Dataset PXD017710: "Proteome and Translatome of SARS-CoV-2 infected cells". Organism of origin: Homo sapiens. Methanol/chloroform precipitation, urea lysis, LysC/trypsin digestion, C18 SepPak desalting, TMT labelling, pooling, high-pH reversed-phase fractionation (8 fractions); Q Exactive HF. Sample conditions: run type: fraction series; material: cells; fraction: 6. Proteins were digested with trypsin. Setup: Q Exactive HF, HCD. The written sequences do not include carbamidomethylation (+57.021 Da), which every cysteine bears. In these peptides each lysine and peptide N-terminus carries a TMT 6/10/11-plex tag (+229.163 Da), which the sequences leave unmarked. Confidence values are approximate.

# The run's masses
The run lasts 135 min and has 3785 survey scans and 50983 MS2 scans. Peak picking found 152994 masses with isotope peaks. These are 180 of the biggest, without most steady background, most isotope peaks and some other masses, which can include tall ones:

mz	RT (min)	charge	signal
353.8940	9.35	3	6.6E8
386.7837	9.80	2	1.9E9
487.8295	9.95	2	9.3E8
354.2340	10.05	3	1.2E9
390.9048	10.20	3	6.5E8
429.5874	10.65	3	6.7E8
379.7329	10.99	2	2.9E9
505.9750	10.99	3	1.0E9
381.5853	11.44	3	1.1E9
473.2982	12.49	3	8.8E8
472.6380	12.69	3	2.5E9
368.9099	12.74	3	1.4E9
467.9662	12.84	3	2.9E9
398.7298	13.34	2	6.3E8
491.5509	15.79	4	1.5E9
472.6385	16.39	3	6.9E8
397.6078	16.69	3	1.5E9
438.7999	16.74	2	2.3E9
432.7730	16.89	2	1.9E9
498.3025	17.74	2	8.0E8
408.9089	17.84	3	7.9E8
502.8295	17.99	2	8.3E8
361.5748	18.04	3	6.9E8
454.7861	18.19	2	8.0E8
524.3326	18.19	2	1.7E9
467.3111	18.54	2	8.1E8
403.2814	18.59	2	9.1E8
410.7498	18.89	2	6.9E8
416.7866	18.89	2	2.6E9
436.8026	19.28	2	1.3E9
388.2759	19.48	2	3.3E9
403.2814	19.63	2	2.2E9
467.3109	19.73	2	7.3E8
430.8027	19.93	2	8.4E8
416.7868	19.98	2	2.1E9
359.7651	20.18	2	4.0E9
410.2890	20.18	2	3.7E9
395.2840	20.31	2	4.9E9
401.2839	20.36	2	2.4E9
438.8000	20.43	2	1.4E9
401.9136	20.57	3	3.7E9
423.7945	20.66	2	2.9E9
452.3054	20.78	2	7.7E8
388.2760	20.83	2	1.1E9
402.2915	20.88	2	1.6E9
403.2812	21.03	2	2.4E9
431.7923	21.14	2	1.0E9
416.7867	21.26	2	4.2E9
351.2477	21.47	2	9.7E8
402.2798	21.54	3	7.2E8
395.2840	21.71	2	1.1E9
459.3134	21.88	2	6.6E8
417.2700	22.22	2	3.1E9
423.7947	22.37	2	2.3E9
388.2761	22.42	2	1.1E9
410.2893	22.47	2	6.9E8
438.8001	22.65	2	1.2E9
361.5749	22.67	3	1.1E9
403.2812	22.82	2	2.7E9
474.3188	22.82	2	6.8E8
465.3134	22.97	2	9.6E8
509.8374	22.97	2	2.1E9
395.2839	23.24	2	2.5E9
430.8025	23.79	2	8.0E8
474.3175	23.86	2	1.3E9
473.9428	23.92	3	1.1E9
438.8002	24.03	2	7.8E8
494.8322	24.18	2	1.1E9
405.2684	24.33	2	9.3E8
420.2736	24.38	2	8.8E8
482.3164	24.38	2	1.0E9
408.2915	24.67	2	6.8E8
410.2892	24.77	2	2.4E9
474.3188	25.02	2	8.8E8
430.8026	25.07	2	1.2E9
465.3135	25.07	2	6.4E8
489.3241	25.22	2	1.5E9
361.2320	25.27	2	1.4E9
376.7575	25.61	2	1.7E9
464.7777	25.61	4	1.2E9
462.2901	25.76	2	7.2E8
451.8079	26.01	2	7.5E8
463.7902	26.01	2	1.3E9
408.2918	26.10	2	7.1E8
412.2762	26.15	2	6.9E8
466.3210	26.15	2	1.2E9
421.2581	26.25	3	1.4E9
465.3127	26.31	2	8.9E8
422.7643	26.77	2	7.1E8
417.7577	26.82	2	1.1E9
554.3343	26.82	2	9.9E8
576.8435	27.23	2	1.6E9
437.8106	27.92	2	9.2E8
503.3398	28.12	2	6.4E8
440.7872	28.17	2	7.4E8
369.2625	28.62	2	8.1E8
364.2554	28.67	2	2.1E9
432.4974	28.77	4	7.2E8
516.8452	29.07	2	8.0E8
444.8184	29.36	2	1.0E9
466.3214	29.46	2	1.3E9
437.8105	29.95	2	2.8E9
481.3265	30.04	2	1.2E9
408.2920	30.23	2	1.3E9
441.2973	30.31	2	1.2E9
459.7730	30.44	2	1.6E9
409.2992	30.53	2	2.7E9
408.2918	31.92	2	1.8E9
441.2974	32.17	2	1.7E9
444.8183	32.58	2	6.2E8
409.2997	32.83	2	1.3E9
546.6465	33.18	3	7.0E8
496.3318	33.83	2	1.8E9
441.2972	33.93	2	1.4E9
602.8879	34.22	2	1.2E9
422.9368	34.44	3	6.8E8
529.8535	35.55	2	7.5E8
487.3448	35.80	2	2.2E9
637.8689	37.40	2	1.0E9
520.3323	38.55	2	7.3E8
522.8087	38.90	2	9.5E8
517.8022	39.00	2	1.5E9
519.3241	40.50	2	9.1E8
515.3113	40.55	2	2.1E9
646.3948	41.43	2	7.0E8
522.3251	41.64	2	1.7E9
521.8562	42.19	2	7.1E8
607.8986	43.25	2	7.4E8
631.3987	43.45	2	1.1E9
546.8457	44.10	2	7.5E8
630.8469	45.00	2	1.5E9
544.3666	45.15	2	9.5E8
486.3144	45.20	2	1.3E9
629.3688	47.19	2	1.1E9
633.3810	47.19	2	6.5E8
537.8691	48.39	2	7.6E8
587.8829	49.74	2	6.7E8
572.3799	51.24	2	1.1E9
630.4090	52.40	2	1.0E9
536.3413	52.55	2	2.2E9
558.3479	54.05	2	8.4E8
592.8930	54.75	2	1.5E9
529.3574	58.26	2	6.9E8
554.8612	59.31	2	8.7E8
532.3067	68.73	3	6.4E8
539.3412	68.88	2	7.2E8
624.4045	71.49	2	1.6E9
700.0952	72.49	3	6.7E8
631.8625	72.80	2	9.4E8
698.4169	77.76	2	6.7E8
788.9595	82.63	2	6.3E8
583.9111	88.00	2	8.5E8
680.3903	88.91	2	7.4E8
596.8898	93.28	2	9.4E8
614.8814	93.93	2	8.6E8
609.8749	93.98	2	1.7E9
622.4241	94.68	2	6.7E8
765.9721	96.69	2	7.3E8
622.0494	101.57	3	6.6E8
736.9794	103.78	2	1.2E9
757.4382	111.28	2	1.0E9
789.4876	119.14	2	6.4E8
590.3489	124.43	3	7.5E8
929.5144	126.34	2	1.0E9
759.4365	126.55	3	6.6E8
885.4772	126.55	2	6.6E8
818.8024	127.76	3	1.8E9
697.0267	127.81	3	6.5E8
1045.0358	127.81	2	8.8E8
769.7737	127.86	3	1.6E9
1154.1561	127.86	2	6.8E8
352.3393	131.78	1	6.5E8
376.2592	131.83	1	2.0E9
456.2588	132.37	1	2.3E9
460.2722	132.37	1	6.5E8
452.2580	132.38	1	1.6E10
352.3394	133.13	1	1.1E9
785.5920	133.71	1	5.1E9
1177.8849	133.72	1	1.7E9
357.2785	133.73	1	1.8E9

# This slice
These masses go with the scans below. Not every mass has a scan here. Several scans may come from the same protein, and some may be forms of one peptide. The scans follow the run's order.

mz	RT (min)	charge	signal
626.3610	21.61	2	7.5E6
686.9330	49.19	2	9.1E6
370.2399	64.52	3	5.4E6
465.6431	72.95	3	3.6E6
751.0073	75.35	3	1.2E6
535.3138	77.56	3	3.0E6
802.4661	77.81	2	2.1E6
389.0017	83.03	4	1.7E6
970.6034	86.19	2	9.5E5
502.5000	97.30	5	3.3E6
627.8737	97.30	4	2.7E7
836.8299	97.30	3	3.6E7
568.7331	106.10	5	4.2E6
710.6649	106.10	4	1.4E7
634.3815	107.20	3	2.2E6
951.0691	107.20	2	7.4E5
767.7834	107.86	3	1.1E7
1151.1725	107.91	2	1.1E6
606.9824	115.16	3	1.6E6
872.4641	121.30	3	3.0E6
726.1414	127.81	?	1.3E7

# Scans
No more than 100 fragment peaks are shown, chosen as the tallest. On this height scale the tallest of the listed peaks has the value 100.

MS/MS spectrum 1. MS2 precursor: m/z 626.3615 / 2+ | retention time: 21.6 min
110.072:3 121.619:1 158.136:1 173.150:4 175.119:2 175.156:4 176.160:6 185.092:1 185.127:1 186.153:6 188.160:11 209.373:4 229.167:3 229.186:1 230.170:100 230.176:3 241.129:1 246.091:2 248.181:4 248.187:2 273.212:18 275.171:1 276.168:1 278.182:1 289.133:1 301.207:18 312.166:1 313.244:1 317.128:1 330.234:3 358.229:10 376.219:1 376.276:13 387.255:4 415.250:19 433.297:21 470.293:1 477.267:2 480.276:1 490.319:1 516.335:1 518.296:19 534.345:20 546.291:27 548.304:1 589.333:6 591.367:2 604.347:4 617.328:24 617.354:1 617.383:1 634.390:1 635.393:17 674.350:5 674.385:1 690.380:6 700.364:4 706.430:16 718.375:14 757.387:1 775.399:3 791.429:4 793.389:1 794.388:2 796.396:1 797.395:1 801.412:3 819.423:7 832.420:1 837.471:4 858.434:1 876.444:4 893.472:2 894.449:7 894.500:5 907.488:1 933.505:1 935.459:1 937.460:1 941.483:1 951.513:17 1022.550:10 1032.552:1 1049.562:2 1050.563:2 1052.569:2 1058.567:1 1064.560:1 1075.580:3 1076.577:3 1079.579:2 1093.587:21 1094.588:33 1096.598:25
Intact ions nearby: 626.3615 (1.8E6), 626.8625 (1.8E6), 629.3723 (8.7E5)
Rank 1: AGGMATTGK
Match probability: 0.99
Other possibilities: -
Annotation: 230.17 -> intact tag | 246.09 -> internal-GGM | 273.21 -> a1 | 301.21 -> b1 | 317.13 -> internal-GGMA | 330.23 -> a2 | 358.23 -> b2 | 376.28 -> y1 | 387.26 -> a3 | 415.25 -> b3 | 433.30 -> y2 | 516.34 -> y3-H2O | 518.30 -> a4 | 534.35 -> y3 | 546.29 -> b4 | 589.33 -> a5 | 617.33 -> b5 | 617.35 -> parent-H2O^2 | 617.38 -> y4-H2O | 635.39 -> y4 | 690.38 -> a6 | 700.36 -> b6-H2O | 706.43 -> y5 | 718.38 -> b6 | 791.43 -> a7 | 801.41 -> b7-H2O | 819.42 -> b7 | 837.47 -> y6 | 858.43 -> b8-H2O | 876.44 -> b8 | 894.50 -> y7 | 933.51 -> y8-H2O | 951.51 -> y8

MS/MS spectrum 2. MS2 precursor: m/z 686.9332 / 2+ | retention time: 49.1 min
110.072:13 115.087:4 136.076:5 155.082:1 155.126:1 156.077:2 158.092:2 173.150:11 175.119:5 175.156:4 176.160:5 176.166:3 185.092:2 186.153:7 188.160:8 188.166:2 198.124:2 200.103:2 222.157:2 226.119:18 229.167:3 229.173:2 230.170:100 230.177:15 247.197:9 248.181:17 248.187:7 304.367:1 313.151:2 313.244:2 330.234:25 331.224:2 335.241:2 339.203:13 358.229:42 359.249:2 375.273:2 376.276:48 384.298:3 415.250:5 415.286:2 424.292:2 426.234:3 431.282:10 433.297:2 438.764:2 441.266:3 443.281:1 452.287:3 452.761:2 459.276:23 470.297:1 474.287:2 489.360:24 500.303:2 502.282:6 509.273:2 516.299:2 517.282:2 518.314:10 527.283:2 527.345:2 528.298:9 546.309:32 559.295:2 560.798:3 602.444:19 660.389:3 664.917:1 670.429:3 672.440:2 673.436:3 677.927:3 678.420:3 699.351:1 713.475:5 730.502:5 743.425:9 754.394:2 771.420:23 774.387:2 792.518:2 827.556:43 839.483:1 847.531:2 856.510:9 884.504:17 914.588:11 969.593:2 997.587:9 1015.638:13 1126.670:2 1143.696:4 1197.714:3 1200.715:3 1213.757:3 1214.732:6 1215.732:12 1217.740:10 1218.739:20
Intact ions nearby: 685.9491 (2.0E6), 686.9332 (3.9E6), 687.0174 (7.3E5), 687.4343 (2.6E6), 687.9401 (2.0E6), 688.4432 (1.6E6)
Rank 1: QTSPQLLK
Match probability: 0.99
Other possibilities: -
Annotation: 185.09 -> internal-SP | 198.12 -> internal-PQ-CO | 226.12 -> internal-PQ | 230.17 -> intact tag | 313.15 -> internal-SPQ | 330.23 -> a1 | 339.20 -> internal-PQL | 358.23 -> b1 | 359.25 -> y1-NH3 | 376.28 -> y1 | 426.23 -> internal-SPQL | 431.28 -> a2 | 441.27 -> b2-H2O | 452.29 -> internal-PQLL | 459.28 -> b2 | 489.36 -> y2 | 518.31 -> a3 | 528.30 -> b3-H2O | 546.31 -> b3 | 602.44 -> y3 | 677.93 -> parent-H2O^2 | 678.42 -> parent-NH3^2 | 713.48 -> y4-NH3 | 730.50 -> y4 | 743.43 -> a5 | 754.39 -> b5-NH3 | 771.42 -> b5 | 827.56 -> y5 | 856.51 -> a6 | 884.50 -> b6 | 914.59 -> y6 | 969.59 -> a7 | 997.59 -> b7 | 1015.64 -> y7

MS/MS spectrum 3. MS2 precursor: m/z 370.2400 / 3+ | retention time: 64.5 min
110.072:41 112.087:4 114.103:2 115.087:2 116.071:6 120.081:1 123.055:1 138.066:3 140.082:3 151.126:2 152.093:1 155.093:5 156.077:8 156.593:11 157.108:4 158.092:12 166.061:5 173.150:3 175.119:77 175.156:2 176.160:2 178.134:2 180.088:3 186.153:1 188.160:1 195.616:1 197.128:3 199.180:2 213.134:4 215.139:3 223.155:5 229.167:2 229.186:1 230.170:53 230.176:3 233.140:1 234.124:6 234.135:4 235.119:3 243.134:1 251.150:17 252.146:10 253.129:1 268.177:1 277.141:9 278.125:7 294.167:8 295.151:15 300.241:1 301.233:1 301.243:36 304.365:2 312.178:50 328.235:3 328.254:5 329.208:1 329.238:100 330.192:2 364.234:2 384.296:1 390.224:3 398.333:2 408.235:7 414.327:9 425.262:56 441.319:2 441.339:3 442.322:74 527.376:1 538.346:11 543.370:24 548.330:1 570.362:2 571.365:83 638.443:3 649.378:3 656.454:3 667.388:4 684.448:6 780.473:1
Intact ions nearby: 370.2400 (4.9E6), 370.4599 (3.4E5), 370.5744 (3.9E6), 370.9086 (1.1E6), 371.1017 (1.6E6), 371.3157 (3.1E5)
Rank 1: VLEILHR
Match probability: 0.50
Other possibilities: VLEIIHR [0.50]
The I/L forms fit the peaks equally well.
Annotation (best match): 110.07 -> Imm-H | 112.09 -> Imm-R-NH3 | 156.59 -> y2^2 | 157.11 -> y1-H2O | 158.09 -> y1-NH3 | 175.12 -> y1 | 213.13 -> y3^2 | 215.14 -> internal-LE-CO | 223.16 -> internal-LH-CO | 230.17 -> intact tag | 243.13 -> internal-LE | 251.15 -> internal-LH | 294.17 -> y2-H2O | 295.15 -> y2-NH3 | 301.24 -> a1 | 312.18 -> y2 | 329.24 -> b1 | 364.23 -> parent-H2O^3 | 408.24 -> y3-NH3 | 414.33 -> a2 | 425.26 -> y3 | 442.32 -> b2 | 538.35 -> y4 | 543.37 -> a3 | 571.37 -> b3 | 649.38 -> y5-H2O | 656.45 -> a4 | 667.39 -> y5 | 684.45 -> b4 | 780.47 -> y6

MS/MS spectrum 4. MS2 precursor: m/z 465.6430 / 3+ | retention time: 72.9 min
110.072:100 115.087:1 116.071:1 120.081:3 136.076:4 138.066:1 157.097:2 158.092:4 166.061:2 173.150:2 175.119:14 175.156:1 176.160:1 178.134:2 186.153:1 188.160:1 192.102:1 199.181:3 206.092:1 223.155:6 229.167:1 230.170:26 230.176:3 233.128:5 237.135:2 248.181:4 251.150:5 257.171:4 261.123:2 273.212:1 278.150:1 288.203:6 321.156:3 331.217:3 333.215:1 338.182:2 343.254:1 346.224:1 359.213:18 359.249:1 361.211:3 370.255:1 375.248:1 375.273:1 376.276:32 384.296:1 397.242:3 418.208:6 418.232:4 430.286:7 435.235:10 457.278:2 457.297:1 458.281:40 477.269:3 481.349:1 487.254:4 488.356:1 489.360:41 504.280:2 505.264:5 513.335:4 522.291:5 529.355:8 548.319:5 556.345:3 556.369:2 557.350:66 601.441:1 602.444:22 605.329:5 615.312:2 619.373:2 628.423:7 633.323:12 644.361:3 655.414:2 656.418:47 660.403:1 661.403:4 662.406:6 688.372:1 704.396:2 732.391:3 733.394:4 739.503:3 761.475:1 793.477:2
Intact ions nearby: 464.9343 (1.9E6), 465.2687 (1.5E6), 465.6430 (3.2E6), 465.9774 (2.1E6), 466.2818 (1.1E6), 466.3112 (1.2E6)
Rank 1: EVVVHLLK
Match probability: 0.99
Other possibilities: -
Annotation: 110.07 -> Imm-H | 223.16 -> internal-HL-CO | 230.17 -> intact tag | 237.14 -> internal-VH | 251.15 -> internal-HL | 331.22 -> a1 | 359.21 -> b1 | 359.25 -> y1-NH3 | 370.26 -> y4^2 | 376.28 -> y1 | 397.24 -> b5^2 | 430.29 -> a2 | 458.28 -> b2 | 489.36 -> y2 | 529.36 -> a3 | 557.35 -> b3 | 602.44 -> y3 | 628.42 -> a4 | 656.42 -> b4 | 739.50 -> y4 | 793.48 -> b5

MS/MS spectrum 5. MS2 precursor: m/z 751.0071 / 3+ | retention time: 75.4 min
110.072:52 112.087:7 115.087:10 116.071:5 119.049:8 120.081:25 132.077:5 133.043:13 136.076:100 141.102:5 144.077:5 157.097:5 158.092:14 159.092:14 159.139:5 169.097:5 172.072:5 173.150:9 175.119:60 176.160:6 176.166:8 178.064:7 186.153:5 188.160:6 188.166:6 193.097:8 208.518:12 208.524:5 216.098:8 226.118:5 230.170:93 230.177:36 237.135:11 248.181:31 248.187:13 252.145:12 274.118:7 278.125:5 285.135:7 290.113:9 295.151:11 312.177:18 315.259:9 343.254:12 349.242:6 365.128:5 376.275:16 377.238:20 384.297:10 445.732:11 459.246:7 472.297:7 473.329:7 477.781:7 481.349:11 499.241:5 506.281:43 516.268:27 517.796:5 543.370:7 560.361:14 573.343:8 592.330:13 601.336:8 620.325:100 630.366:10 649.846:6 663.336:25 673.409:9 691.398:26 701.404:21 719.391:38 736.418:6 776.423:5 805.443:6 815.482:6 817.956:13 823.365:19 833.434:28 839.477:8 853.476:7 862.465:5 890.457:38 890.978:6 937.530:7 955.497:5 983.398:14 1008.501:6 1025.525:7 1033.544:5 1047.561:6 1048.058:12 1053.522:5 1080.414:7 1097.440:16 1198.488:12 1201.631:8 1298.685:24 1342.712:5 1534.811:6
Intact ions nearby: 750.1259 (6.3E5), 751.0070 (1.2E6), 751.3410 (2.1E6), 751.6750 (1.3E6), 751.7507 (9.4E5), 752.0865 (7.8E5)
Rank 1: FENVNGYTNCCFGFHR
Match probability: 0.99
Other possibilities: -
Annotation: 110.07 -> Imm-H | 112.09 -> Imm-R-NH3 | 120.08 -> Imm-F | 133.04 -> Imm-C(cam) | 136.08 -> Imm-Y | 144.08 -> internal-NG-CO | 158.09 -> y1-NH3 | 172.07 -> internal-NG | 175.12 -> y1 | 216.10 -> internal-TN | 230.17 -> intact tag | 285.14 -> internal-FH | 295.15 -> y2-NH3 | 312.18 -> y2 | 349.24 -> a1 | 365.13 -> internal-CFG | 377.24 -> b1 | 459.25 -> y3 | 499.24 -> y4-NH3 | 506.28 -> b2 | 516.27 -> y4 | 592.33 -> a3 | 620.33 -> b3 | 663.34 -> y5 | 691.40 -> a4 | 719.39 -> b4 | 805.44 -> a5 | 823.37 -> y6 | 833.43 -> b5 | 862.47 -> a6 | 890.46 -> b6 | 983.40 -> y7 | 1025.53 -> a7 | 1053.52 -> b7 | 1080.41 -> y8-NH3 | 1097.44 -> y8 | 1198.49 -> y9
Further peaks fit a co-eluting peptide: LETGAPRPPATVTNAVSWR, charge 3, m/z 751.42; its peaks: 472.30 -> b2 | 573.34 -> b3 | 630.37 -> b4 | 701.40 -> b5 | 1033.54 -> y9 | 1201.63 -> y11 | 1298.69 -> y12

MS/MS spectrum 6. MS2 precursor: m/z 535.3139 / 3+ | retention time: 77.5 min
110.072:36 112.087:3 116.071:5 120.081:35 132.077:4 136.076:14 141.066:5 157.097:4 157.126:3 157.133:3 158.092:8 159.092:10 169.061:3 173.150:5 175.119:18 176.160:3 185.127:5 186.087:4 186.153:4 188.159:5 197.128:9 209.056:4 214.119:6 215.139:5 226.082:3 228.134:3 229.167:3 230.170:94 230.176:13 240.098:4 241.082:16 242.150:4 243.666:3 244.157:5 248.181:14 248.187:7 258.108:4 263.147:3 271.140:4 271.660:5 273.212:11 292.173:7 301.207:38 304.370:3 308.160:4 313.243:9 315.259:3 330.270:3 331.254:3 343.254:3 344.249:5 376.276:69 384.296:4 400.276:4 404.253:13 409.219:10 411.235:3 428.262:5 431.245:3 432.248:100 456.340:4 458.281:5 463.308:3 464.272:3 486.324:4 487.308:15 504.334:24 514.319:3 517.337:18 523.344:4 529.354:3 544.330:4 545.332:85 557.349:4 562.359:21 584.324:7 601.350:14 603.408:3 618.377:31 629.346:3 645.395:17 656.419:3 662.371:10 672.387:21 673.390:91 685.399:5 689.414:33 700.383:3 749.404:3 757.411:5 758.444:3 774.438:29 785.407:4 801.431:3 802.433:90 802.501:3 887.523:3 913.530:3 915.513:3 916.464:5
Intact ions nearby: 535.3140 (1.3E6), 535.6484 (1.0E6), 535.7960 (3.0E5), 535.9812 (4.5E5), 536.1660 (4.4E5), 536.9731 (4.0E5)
Rank 1: AMLQEIANQK
Match probability: 0.99
Other possibilities: -
Annotation: 157.13 -> internal-IA-CO | 158.09 -> internal-AN-CO | 185.13 -> internal-IA | 186.09 -> internal-AN | 230.17 -> intact tag | 240.10 -> internal-QE-H2O | 242.15 -> internal-LQ | 244.16 -> y2-NH3^2 | 258.11 -> internal-QE | 273.21 -> a1 | 301.21 -> b1 | 376.28 -> y1 | 404.25 -> a2 | 432.25 -> b2 | 486.32 -> y2-H2O | 487.31 -> y2-NH3 | 504.33 -> y2 | 517.34 -> a3 | 545.33 -> b3 | 601.35 -> y3-NH3 | 618.38 -> y3 | 645.40 -> a4 | 672.39 -> y4-NH3 | 673.39 -> b4 | 689.41 -> y4 | 774.44 -> a5 | 785.41 -> b5-NH3 | 802.43 -> b5 | 802.50 -> y5 | 887.52 -> a6 | 913.53 -> y6-H2O | 915.51 -> b6

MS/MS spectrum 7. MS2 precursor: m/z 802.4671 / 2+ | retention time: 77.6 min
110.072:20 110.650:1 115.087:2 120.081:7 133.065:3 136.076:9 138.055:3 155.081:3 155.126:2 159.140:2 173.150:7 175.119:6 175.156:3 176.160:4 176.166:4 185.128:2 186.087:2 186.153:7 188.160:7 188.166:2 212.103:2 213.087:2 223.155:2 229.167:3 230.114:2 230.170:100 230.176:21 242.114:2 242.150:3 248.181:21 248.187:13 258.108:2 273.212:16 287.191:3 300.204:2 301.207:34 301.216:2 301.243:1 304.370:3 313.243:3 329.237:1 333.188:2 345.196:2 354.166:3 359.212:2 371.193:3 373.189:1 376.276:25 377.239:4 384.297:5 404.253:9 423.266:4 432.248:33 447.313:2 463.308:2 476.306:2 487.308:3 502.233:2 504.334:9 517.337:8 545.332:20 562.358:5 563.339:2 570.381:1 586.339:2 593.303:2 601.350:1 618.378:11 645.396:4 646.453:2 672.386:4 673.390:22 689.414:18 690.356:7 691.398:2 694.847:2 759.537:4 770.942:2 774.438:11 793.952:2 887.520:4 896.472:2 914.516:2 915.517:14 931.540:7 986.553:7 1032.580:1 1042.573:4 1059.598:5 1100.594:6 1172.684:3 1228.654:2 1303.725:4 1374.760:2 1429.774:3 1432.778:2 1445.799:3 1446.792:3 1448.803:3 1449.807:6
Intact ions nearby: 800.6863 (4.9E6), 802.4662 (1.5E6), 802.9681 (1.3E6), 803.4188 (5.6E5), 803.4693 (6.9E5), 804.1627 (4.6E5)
Same neutral mass as scan 6, in a different charge state and at about the same time. The peaks in common include scan 6's b2, b3, b4, b6, y1, y2, y3 and y4.
Rank 1: AMLQEIANQK
Match probability: 0.99
Other possibilities: -
Annotation: 185.13 -> internal-IA | 186.09 -> internal-AN | 230.11 -> internal-QE-CO | 230.17 -> intact tag | 242.15 -> internal-LQ | 258.11 -> internal-QE | 273.21 -> a1 | 301.21 -> b1 | 371.19 -> internal-LQE | 373.19 -> internal-MLQ | 376.28 -> y1 | 404.25 -> a2 | 432.25 -> b2 | 487.31 -> y2-NH3 | 502.23 -> internal-MLQE | 504.33 -> y2 | 517.34 -> a3 | 545.33 -> b3 | 601.35 -> y3-NH3 | 618.38 -> y3 | 645.40 -> a4 | 672.39 -> y4-NH3 | 673.39 -> b4 | 689.41 -> y4 | 793.95 -> parent-NH3^2 | 887.52 -> a6 | 914.52 -> y6-NH3 | 915.52 -> b6 | 931.54 -> y6 | 986.55 -> b7 | 1042.57 -> y7-NH3 | 1059.60 -> y7 | 1100.59 -> b8 | 1172.68 -> y8 | 1228.65 -> b9 | 1303.73 -> y9

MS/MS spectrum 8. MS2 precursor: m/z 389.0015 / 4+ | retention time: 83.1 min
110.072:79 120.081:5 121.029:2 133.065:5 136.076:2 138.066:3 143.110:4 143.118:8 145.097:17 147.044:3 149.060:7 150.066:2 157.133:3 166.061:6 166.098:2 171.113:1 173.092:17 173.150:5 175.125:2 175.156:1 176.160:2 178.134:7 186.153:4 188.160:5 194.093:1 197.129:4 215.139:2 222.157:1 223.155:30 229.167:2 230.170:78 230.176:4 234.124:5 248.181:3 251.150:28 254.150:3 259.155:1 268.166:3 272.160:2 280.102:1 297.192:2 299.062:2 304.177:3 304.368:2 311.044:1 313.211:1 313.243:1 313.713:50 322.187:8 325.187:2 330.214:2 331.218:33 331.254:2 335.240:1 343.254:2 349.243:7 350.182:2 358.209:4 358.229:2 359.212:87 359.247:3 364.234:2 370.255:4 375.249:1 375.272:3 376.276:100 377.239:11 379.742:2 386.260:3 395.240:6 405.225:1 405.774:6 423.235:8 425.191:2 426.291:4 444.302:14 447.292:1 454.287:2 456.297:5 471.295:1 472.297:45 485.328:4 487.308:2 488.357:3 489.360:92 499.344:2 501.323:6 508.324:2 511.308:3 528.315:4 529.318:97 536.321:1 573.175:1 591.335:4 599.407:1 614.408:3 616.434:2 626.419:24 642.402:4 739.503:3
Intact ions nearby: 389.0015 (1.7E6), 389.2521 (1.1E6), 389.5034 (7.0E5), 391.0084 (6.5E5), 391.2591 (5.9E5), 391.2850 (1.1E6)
Rank 1: ELGITALHIK
Match probability: 0.99
Other possibilities: -
Annotation: 110.07 -> Imm-H | 143.12 -> internal-LG-CO | 145.10 -> internal-TA-CO | 171.11 -> internal-LG | 173.09 -> internal-TA | 197.13 -> internal-IT-H2O | 215.14 -> internal-IT | 223.16 -> internal-LH-CO | 230.17 -> intact tag | 251.15 -> internal-LH | 254.15 -> internal-GIT-H2O | 272.16 -> internal-GIT | 313.71 -> y3^2 | 322.19 -> internal-ALH | 331.22 -> a1 | 359.21 -> b1 | 359.25 -> y1-NH3 | 364.23 -> internal-LHI | 370.26 -> y4^2 | 376.28 -> y1 | 405.77 -> y5^2 | 423.24 -> internal-TALH | 444.30 -> a2 | 447.29 -> y6-H2O^2 | 454.29 -> b2-H2O | 456.30 -> y6^2 | 472.30 -> b2 | 489.36 -> y2 | 501.32 -> a3 | 511.31 -> b3-H2O | 529.32 -> b3 | 614.41 -> a4 | 626.42 -> y3 | 642.40 -> b4 | 739.50 -> y4

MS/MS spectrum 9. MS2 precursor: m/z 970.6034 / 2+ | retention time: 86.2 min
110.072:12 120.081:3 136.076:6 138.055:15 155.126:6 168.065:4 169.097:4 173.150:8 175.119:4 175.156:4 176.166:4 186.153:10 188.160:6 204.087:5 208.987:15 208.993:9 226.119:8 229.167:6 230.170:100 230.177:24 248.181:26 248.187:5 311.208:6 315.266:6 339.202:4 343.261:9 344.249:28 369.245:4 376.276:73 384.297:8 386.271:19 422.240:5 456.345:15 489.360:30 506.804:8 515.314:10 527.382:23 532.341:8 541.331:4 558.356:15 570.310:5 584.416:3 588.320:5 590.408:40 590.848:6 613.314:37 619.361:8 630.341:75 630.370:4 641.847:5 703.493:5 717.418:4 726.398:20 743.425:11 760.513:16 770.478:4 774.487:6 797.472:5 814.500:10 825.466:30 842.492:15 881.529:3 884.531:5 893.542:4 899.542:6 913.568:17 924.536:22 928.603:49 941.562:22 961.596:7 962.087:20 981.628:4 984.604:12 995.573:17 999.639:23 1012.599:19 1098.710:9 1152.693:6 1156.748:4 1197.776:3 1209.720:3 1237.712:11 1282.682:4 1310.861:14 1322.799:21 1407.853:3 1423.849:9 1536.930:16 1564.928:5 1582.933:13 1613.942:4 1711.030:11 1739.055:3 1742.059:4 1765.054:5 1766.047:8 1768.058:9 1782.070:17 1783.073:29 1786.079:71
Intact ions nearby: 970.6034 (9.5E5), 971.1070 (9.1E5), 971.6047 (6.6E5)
Rank 1: REDLVVAPAGITLK
Match probability: 0.99
Other possibilities: -
Annotation: 169.10 -> internal-AP | 226.12 -> internal-PAG | 230.17 -> intact tag | 339.20 -> internal-VAPA | 376.28 -> y1 | 386.27 -> b1 | 489.36 -> y2 | 506.80 -> b7^2 | 515.31 -> b2 | 590.41 -> y3 | 590.85 -> b9^2 | 613.31 -> b3-NH3 | 619.36 -> b10^2 | 630.34 -> b3 | 703.49 -> y4 | 717.42 -> b12-H2O^2 | 726.40 -> b4-NH3 | 743.43 -> b4 | 760.51 -> y5 | 814.50 -> a5 | 825.47 -> b5-NH3 | 842.49 -> b5 | 913.57 -> a6 | 924.54 -> b6-NH3 | 928.60 -> y7 | 941.56 -> b6 | 961.60 -> parent-H2O^2 | 962.09 -> parent-NH3^2 | 981.63 -> y8-H2O | 984.60 -> a7 | 995.57 -> b7-NH3 | 999.64 -> y8 | 1012.60 -> b7 | 1098.71 -> y9 | 1197.78 -> y10 | 1209.72 -> a10 | 1237.71 -> b10 | 1310.86 -> y11 | 1536.93 -> y13-H2O | 1564.93 -> b13

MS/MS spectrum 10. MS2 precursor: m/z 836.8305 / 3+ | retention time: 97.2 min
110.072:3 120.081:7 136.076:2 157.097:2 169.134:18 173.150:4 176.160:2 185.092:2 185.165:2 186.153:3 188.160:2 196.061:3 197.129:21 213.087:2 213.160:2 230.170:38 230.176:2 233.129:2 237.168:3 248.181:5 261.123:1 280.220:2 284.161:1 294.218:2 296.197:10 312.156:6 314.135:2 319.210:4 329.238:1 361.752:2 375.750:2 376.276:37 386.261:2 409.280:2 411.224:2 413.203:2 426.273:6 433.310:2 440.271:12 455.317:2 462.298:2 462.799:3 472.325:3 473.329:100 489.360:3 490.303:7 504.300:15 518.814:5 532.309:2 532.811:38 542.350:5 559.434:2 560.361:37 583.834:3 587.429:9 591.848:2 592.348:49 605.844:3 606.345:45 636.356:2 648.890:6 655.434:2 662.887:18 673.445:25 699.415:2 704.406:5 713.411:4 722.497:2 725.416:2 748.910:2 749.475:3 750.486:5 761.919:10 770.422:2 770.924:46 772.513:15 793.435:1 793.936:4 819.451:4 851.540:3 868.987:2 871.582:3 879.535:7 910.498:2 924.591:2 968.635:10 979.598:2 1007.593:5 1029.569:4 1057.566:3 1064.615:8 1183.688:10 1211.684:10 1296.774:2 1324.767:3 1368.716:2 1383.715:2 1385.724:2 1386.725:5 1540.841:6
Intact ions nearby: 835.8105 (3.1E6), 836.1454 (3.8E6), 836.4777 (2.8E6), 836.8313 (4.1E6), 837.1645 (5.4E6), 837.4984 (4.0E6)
Rank 1: KYEQGFITDPVVLSPK
Match probability: 0.99
Other possibilities: -
Annotation: 120.08 -> Imm-F | 136.08 -> Imm-Y | 157.10 -> internal-SP-CO | 169.13 -> internal-PV-CO | 185.09 -> internal-SP | 185.17 -> internal-VL-CO | 197.13 -> internal-PV | 213.09 -> internal-DP | 213.16 -> internal-VL | 230.17 -> intact tag | 237.17 -> y2^2 | 294.22 -> b1^2 | 296.20 -> internal-PVV | 312.16 -> internal-DPV | 314.14 -> internal-TDP | 375.75 -> b2^2 | 376.28 -> y1 | 409.28 -> internal-PVVL | 411.22 -> internal-DPVV | 413.20 -> internal-TDPV | 440.27 -> b3^2 | 455.32 -> y2-H2O | 473.33 -> y2 | 504.30 -> b4^2 | 532.81 -> b5^2 | 542.35 -> y3-H2O | 559.43 -> a1 | 560.36 -> y3 | 587.43 -> b1 | 606.35 -> b6^2 | 655.43 -> y4-H2O | 662.89 -> b7^2 | 673.45 -> y4 | 704.41 -> b8-H2O^2 | 713.41 -> b8^2 | 722.50 -> a2 | 750.49 -> b2 | 761.92 -> b9-H2O^2 | 770.92 -> b9^2 | 772.51 -> y5 | 819.45 -> b10^2 | 851.54 -> a3 | 868.99 -> b11^2 | 871.58 -> y6 | 879.54 -> b3 | 968.64 -> y7 | 979.60 -> a4 | 1007.59 -> b4 | 1064.62 -> b5 | 1183.69 -> a6 | 1211.68 -> b6 | 1296.77 -> a7 | 1324.77 -> b7 | 1540.84 -> b9

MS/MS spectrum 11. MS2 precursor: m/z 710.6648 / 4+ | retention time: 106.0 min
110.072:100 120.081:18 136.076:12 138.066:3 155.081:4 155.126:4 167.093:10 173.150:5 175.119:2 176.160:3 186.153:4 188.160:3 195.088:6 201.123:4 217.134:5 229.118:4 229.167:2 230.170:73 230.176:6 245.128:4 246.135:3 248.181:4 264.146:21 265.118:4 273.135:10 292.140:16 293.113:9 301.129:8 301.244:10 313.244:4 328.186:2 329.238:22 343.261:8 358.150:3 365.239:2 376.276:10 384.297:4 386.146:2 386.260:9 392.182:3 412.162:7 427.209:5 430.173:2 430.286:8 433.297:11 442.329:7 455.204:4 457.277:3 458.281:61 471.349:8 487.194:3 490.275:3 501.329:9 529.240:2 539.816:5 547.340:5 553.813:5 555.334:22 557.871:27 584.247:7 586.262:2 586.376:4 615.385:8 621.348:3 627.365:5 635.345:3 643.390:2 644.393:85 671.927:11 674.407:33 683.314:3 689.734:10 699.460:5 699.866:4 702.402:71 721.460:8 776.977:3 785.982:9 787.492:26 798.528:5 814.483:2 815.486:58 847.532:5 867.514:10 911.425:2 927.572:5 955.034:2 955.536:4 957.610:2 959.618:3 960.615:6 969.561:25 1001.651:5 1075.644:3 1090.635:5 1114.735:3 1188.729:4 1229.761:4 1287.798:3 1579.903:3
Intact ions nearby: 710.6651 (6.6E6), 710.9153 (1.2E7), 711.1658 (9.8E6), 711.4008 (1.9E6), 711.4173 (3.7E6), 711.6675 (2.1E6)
Rank 1: VEPFLPGHYEVLDLKPNGK
Match probability: 0.99
Other possibilities: -
Annotation: 110.07 -> Imm-H | 120.08 -> Imm-F | 136.08 -> Imm-Y | 155.08 -> internal-PG | 167.09 -> internal-GH-CO | 195.09 -> internal-GH | 201.12 -> internal-EV-CO | 217.13 -> internal-PF-CO | 229.12 -> internal-EV | 230.17 -> intact tag | 245.13 -> internal-PF | 265.12 -> internal-YE-CO | 273.14 -> internal-HY-CO | 292.14 -> internal-PGH | 293.11 -> internal-YE | 301.13 -> internal-HY | 301.24 -> a1 | 328.19 -> internal-VLD | 329.24 -> b1 | 358.15 -> internal-GHY | 376.28 -> y1 | 392.18 -> internal-YEV | 412.16 -> internal-HYE-H2O | 430.17 -> internal-HYE | 430.29 -> a2 | 433.30 -> y2 | 455.20 -> internal-PGHY | 458.28 -> b2 | 471.35 -> internal-LK | 487.19 -> internal-GHYE | 501.33 -> y5^2 | 529.24 -> internal-HYEV | 547.34 -> y3 | 553.81 -> b8^2 | 555.33 -> b3 | 557.87 -> y6^2 | 584.25 -> internal-PGHYE | 586.38 -> internal-DLK | 615.39 -> y7^2 | 627.37 -> y4-NH3 | 635.35 -> b9^2 | 644.39 -> y4 | 671.93 -> y8^2 | 674.41 -> a4 | 683.31 -> internal-PGHYEV | 699.46 -> internal-LDLK | 699.87 -> b10^2 | 702.40 -> b4 | 721.46 -> y9^2 | 776.98 -> y10-H2O^2 | 785.98 -> y10^2 | 787.49 -> a5 | 815.49 -> b5 | 867.51 -> y11^2 | 969.56 -> b7 | 1001.65 -> y5 | 1114.74 -> y6 | 1229.76 -> y7

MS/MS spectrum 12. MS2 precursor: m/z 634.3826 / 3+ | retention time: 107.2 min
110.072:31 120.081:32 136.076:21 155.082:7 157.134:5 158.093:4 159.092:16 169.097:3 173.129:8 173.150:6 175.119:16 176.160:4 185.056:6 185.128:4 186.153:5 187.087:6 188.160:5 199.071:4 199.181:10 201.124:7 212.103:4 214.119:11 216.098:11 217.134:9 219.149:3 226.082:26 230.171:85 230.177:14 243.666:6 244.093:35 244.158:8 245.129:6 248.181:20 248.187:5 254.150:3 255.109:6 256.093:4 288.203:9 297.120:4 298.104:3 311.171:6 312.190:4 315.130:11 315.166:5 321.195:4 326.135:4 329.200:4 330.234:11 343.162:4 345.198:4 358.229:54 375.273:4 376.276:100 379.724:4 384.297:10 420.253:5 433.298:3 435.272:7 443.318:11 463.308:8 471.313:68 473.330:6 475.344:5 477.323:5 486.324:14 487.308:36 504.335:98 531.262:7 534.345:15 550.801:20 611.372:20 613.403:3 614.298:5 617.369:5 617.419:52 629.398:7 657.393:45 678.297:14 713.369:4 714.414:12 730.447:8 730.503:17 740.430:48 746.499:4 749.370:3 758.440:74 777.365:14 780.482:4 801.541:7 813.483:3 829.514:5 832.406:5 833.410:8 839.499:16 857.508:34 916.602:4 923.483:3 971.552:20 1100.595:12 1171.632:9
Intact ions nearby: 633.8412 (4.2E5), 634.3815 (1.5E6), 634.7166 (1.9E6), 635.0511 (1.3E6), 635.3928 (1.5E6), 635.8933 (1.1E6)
Rank 1: QIWTVNEALIQK
Match probability: 0.99
Other possibilities: -
Annotation: 157.13 -> internal-AL-CO | 159.09 -> Imm-W | 173.13 -> internal-TV-CO | 185.13 -> internal-AL | 201.12 -> internal-TV | 214.12 -> internal-VN | 216.10 -> internal-NE-CO | 226.08 -> internal-NE-H2O | 230.17 -> intact tag | 244.09 -> internal-NE | 244.16 -> y2-NH3^2 | 297.12 -> internal-NEA-H2O | 315.13 -> internal-NEA | 315.17 -> internal-TVN | 330.23 -> a1 | 343.16 -> internal-VNE | 358.23 -> b1 | 376.28 -> y1 | 443.32 -> a2 | 471.31 -> b2 | 486.32 -> y2-H2O | 487.31 -> y2-NH3 | 504.34 -> y2 | 617.42 -> y3 | 629.40 -> a3 | 657.39 -> b3 | 730.45 -> a4 | 730.50 -> y4 | 740.43 -> b4-H2O | 758.44 -> b4 | 801.54 -> y5 | 829.51 -> a5 | 839.50 -> b5-H2O | 857.51 -> b5 | 971.55 -> b6 | 1100.60 -> b7 | 1171.63 -> b8

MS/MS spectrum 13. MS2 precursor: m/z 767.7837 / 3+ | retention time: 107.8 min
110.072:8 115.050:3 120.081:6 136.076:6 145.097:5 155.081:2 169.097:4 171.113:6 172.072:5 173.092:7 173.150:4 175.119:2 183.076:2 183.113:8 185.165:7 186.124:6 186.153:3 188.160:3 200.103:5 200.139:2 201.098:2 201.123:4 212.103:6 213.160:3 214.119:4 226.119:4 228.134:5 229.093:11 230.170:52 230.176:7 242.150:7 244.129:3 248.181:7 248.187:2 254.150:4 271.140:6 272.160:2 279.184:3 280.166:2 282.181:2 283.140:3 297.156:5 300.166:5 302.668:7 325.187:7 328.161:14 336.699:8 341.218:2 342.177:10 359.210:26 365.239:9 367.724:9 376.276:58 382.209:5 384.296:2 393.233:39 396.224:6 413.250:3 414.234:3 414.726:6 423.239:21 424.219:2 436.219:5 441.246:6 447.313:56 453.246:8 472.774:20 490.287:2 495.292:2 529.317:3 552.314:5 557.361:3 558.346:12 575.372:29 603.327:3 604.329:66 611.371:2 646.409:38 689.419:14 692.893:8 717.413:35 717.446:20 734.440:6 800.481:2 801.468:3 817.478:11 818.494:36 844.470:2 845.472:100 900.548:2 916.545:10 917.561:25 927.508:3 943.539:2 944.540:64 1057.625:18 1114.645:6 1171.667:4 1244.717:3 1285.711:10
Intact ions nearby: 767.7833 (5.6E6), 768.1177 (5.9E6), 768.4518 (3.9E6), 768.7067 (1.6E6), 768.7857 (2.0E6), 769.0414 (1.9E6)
Rank 1: YPNLQVIGGNVVTAAQAK
Match probability: 0.99
Other possibilities: -
Annotation: 115.05 -> internal-GG | 136.08 -> Imm-Y | 145.10 -> internal-TA-CO | 155.08 -> internal-TA-H2O | 171.11 -> internal-IG | 172.07 -> internal-GN | 173.09 -> internal-TA | 183.11 -> internal-VT-H2O | 185.17 -> internal-VI-CO | 186.12 -> internal-NV-CO | 200.10 -> internal-AQ | 200.14 -> internal-NL-CO | 201.12 -> internal-VT | 212.10 -> internal-PN | 213.16 -> internal-VI | 214.12 -> internal-NV | 226.12 -> internal-TAA-H2O | 228.13 -> internal-NL | 229.09 -> internal-GGN | 230.17 -> intact tag | 242.15 -> internal-LQ | 244.13 -> internal-TAA | 254.15 -> internal-VTA-H2O | 271.14 -> internal-GNV | 272.16 -> internal-VTA | 325.19 -> internal-PNL | 328.16 -> internal-GGNV | 341.22 -> internal-LQV | 342.18 -> internal-IGGN | 365.24 -> a1 | 376.28 -> y1 | 393.23 -> b1 | 414.23 -> internal-NVVT | 447.31 -> y2 | 453.25 -> internal-PNLQ | 490.29 -> b2 | 552.31 -> internal-PNLQV | 557.36 -> y3-H2O | 558.35 -> y3-NH3 | 575.37 -> y3 | 604.33 -> b3 | 646.41 -> y4 | 689.42 -> a4 | 717.41 -> b4 | 717.45 -> y5 | 800.48 -> y6-H2O | 801.47 -> y6-NH3 | 817.48 -> a5 | 818.49 -> y6 | 845.47 -> b5 | 916.55 -> a6 | 917.56 -> y7 | 927.51 -> b6-NH3 | 944.54 -> b6 | 1057.63 -> b7 | 1114.65 -> b8 | 1171.67 -> b9 | 1244.72 -> y11 | 1285.71 -> b10

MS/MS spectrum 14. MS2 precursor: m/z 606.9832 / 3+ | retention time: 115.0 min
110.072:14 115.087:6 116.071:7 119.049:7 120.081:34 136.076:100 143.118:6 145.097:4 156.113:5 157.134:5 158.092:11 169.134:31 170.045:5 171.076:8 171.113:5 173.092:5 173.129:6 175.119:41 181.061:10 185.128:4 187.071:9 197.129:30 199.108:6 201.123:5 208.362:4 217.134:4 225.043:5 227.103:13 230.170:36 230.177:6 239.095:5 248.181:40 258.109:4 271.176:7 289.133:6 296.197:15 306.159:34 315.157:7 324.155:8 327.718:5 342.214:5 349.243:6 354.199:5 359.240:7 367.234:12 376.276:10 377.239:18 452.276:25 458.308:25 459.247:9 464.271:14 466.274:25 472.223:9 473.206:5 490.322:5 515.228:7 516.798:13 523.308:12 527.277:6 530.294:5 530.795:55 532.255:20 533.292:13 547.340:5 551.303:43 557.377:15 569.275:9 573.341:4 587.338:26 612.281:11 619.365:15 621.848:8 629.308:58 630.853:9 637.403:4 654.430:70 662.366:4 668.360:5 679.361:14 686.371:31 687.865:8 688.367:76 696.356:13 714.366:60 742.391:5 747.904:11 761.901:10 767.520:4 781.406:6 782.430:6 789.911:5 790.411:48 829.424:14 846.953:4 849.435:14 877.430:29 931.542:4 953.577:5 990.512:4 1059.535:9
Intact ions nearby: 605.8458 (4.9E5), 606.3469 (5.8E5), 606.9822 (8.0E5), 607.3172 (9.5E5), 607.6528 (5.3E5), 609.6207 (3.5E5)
Rank 1: FSSYYLSLPPEMR
Match probability: 0.99
Other possibilities: -
Annotation: 120.08 -> Imm-F | 136.08 -> Imm-Y | 158.09 -> y1-NH3 | 175.12 -> y1 | 230.17 -> intact tag | 289.13 -> y2-NH3 | 306.16 -> y2 | 315.16 -> y5^2 | 324.16 -> internal-PPE | 349.24 -> a1 | 377.24 -> b1 | 464.27 -> b2 | 515.23 -> y4-NH3 | 523.31 -> a3 | 532.26 -> y4 | 533.29 -> b3-H2O | 551.30 -> b3 | 612.28 -> y5-NH3 | 629.31 -> y5 | 686.37 -> a4 | 696.36 -> b4-H2O | 714.37 -> b4 | 742.39 -> y6 | 829.42 -> y7 | 849.44 -> a5 | 877.43 -> b5 | 990.51 -> b6 | 1059.54 -> b7-H2O

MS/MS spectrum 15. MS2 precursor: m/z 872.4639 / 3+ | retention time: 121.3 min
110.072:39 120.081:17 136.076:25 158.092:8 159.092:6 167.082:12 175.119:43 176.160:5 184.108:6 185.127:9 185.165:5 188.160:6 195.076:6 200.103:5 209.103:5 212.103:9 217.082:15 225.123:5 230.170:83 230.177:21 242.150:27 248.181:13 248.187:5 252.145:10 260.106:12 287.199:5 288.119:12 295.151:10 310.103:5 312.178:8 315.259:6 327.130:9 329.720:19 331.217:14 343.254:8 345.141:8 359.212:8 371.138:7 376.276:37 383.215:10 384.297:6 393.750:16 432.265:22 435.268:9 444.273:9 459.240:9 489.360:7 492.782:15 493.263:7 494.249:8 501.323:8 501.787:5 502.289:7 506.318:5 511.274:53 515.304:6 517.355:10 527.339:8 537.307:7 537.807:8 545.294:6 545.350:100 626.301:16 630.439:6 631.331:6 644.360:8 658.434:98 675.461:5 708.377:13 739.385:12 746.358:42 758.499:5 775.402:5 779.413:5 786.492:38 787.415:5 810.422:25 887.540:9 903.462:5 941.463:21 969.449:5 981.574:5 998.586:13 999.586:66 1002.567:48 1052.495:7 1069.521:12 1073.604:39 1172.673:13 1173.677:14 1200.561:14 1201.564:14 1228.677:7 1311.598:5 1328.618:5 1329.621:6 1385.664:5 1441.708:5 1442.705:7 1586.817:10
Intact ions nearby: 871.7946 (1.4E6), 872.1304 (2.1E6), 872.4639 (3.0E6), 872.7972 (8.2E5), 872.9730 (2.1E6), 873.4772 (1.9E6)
Rank 1: TTLLQTDAVLQMQMAIDQAHR isolated at M+2
Match probability: 0.99
Other possibilities: -
Annotation: 110.07 -> Imm-H | 158.09 -> y1-NH3 | 175.12 -> y1 | 185.13 -> internal-AI | 200.10 -> internal-QA | 209.10 -> internal-AH | 217.08 -> internal-TD | 230.17 -> intact tag | 242.15 -> internal-LQ | 260.11 -> internal-QM | 288.12 -> internal-TDA | 295.15 -> y2-NH3 | 312.18 -> y2 | 327.13 -> internal-QTD-H2O | 331.22 -> b1 | 345.14 -> internal-QTD | 383.22 -> y3 | 432.27 -> b2 | 493.26 -> y4-H2O | 494.25 -> y4-NH3 | 511.27 -> y4 | 517.36 -> a3 | 527.34 -> b3-H2O | 545.35 -> b3 | 626.30 -> y5 | 630.44 -> a4 | 658.43 -> b4 | 739.39 -> y6 | 758.50 -> a5 | 786.49 -> b5 | 810.42 -> y7 | 887.54 -> b6 | 941.46 -> y8 | 1002.57 -> b7 | 1052.50 -> y9-NH3 | 1069.52 -> y9 | 1073.60 -> b8 | 1172.67 -> b9 | 1173.68 -> b9 iso1 | 1200.56 -> y10 | 1201.56 -> y10 iso1 | 1311.60 -> y11-NH3 | 1328.62 -> y11 | 1329.62 -> y11 iso1 | 1441.71 -> y12 | 1442.71 -> y12 iso1

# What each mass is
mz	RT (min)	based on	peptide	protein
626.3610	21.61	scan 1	AGGMATTGK	FBP1
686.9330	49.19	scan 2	QTSPQLLK	HERC4
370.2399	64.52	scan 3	VLEILHR (I or L uncertain)	HERC4 (or a close relative)
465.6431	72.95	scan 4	EVVVHLLK	HERC4
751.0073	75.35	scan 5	FENVNGYTNCCFGFHR	ASNS
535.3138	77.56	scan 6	AMLQEIANQK	SAP130
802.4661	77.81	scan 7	AMLQEIANQK	SAP130
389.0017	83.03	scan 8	ELGITALHIK	RPS14
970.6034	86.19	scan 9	REDLVVAPAGITLK	IMPDH2
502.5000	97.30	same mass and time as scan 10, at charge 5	KYEQGFITDPVVLSPK	IMPDH2
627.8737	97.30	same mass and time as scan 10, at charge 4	KYEQGFITDPVVLSPK	IMPDH2
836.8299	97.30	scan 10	KYEQGFITDPVVLSPK	IMPDH2
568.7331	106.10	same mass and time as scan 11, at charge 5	VEPFLPGHYEVLDLKPNGK	ASNS
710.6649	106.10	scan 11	VEPFLPGHYEVLDLKPNGK	ASNS
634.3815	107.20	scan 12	QIWTVNEALIQK	HERC4
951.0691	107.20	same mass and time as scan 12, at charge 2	QIWTVNEALIQK	HERC4
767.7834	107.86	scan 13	YPNLQVIGGNVVTAAQAK	IMPDH2
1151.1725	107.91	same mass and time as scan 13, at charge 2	YPNLQVIGGNVVTAAQAK	IMPDH2
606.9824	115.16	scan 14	FSSYYLSLPPEMR	ASNS
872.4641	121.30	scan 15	TTLLQTDAVLQMQMAIDQAHR isolated at M+2	HERC4
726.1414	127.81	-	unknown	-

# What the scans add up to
- Scans 2, 3, 4, 12 and 15: 5 peptides of Probable E3 ubiquitin-protein ligase HERC4 (HERC4, Q5GLZ8). These scans cover residues 178-185, 398-409, 565-572, 596-602 and 671-691 of its 1057 residues. 1 of the peptides could also come from a close relative.
- Scans 5, 11 and 14: 3 peptides of Asparagine synthetase [glutamine-hydrolyzing] (ASNS, P08243). These scans cover residues 34-49, 177-195 and 425-437 of its 561 residues.
- Scans 9, 10 and 13: 3 peptides of Inosine-5'-monophosphate dehydrogenase 2 (IMPDH2, P12268). These scans cover residues 109-124, 182-195 and 294-311 of its 514 residues.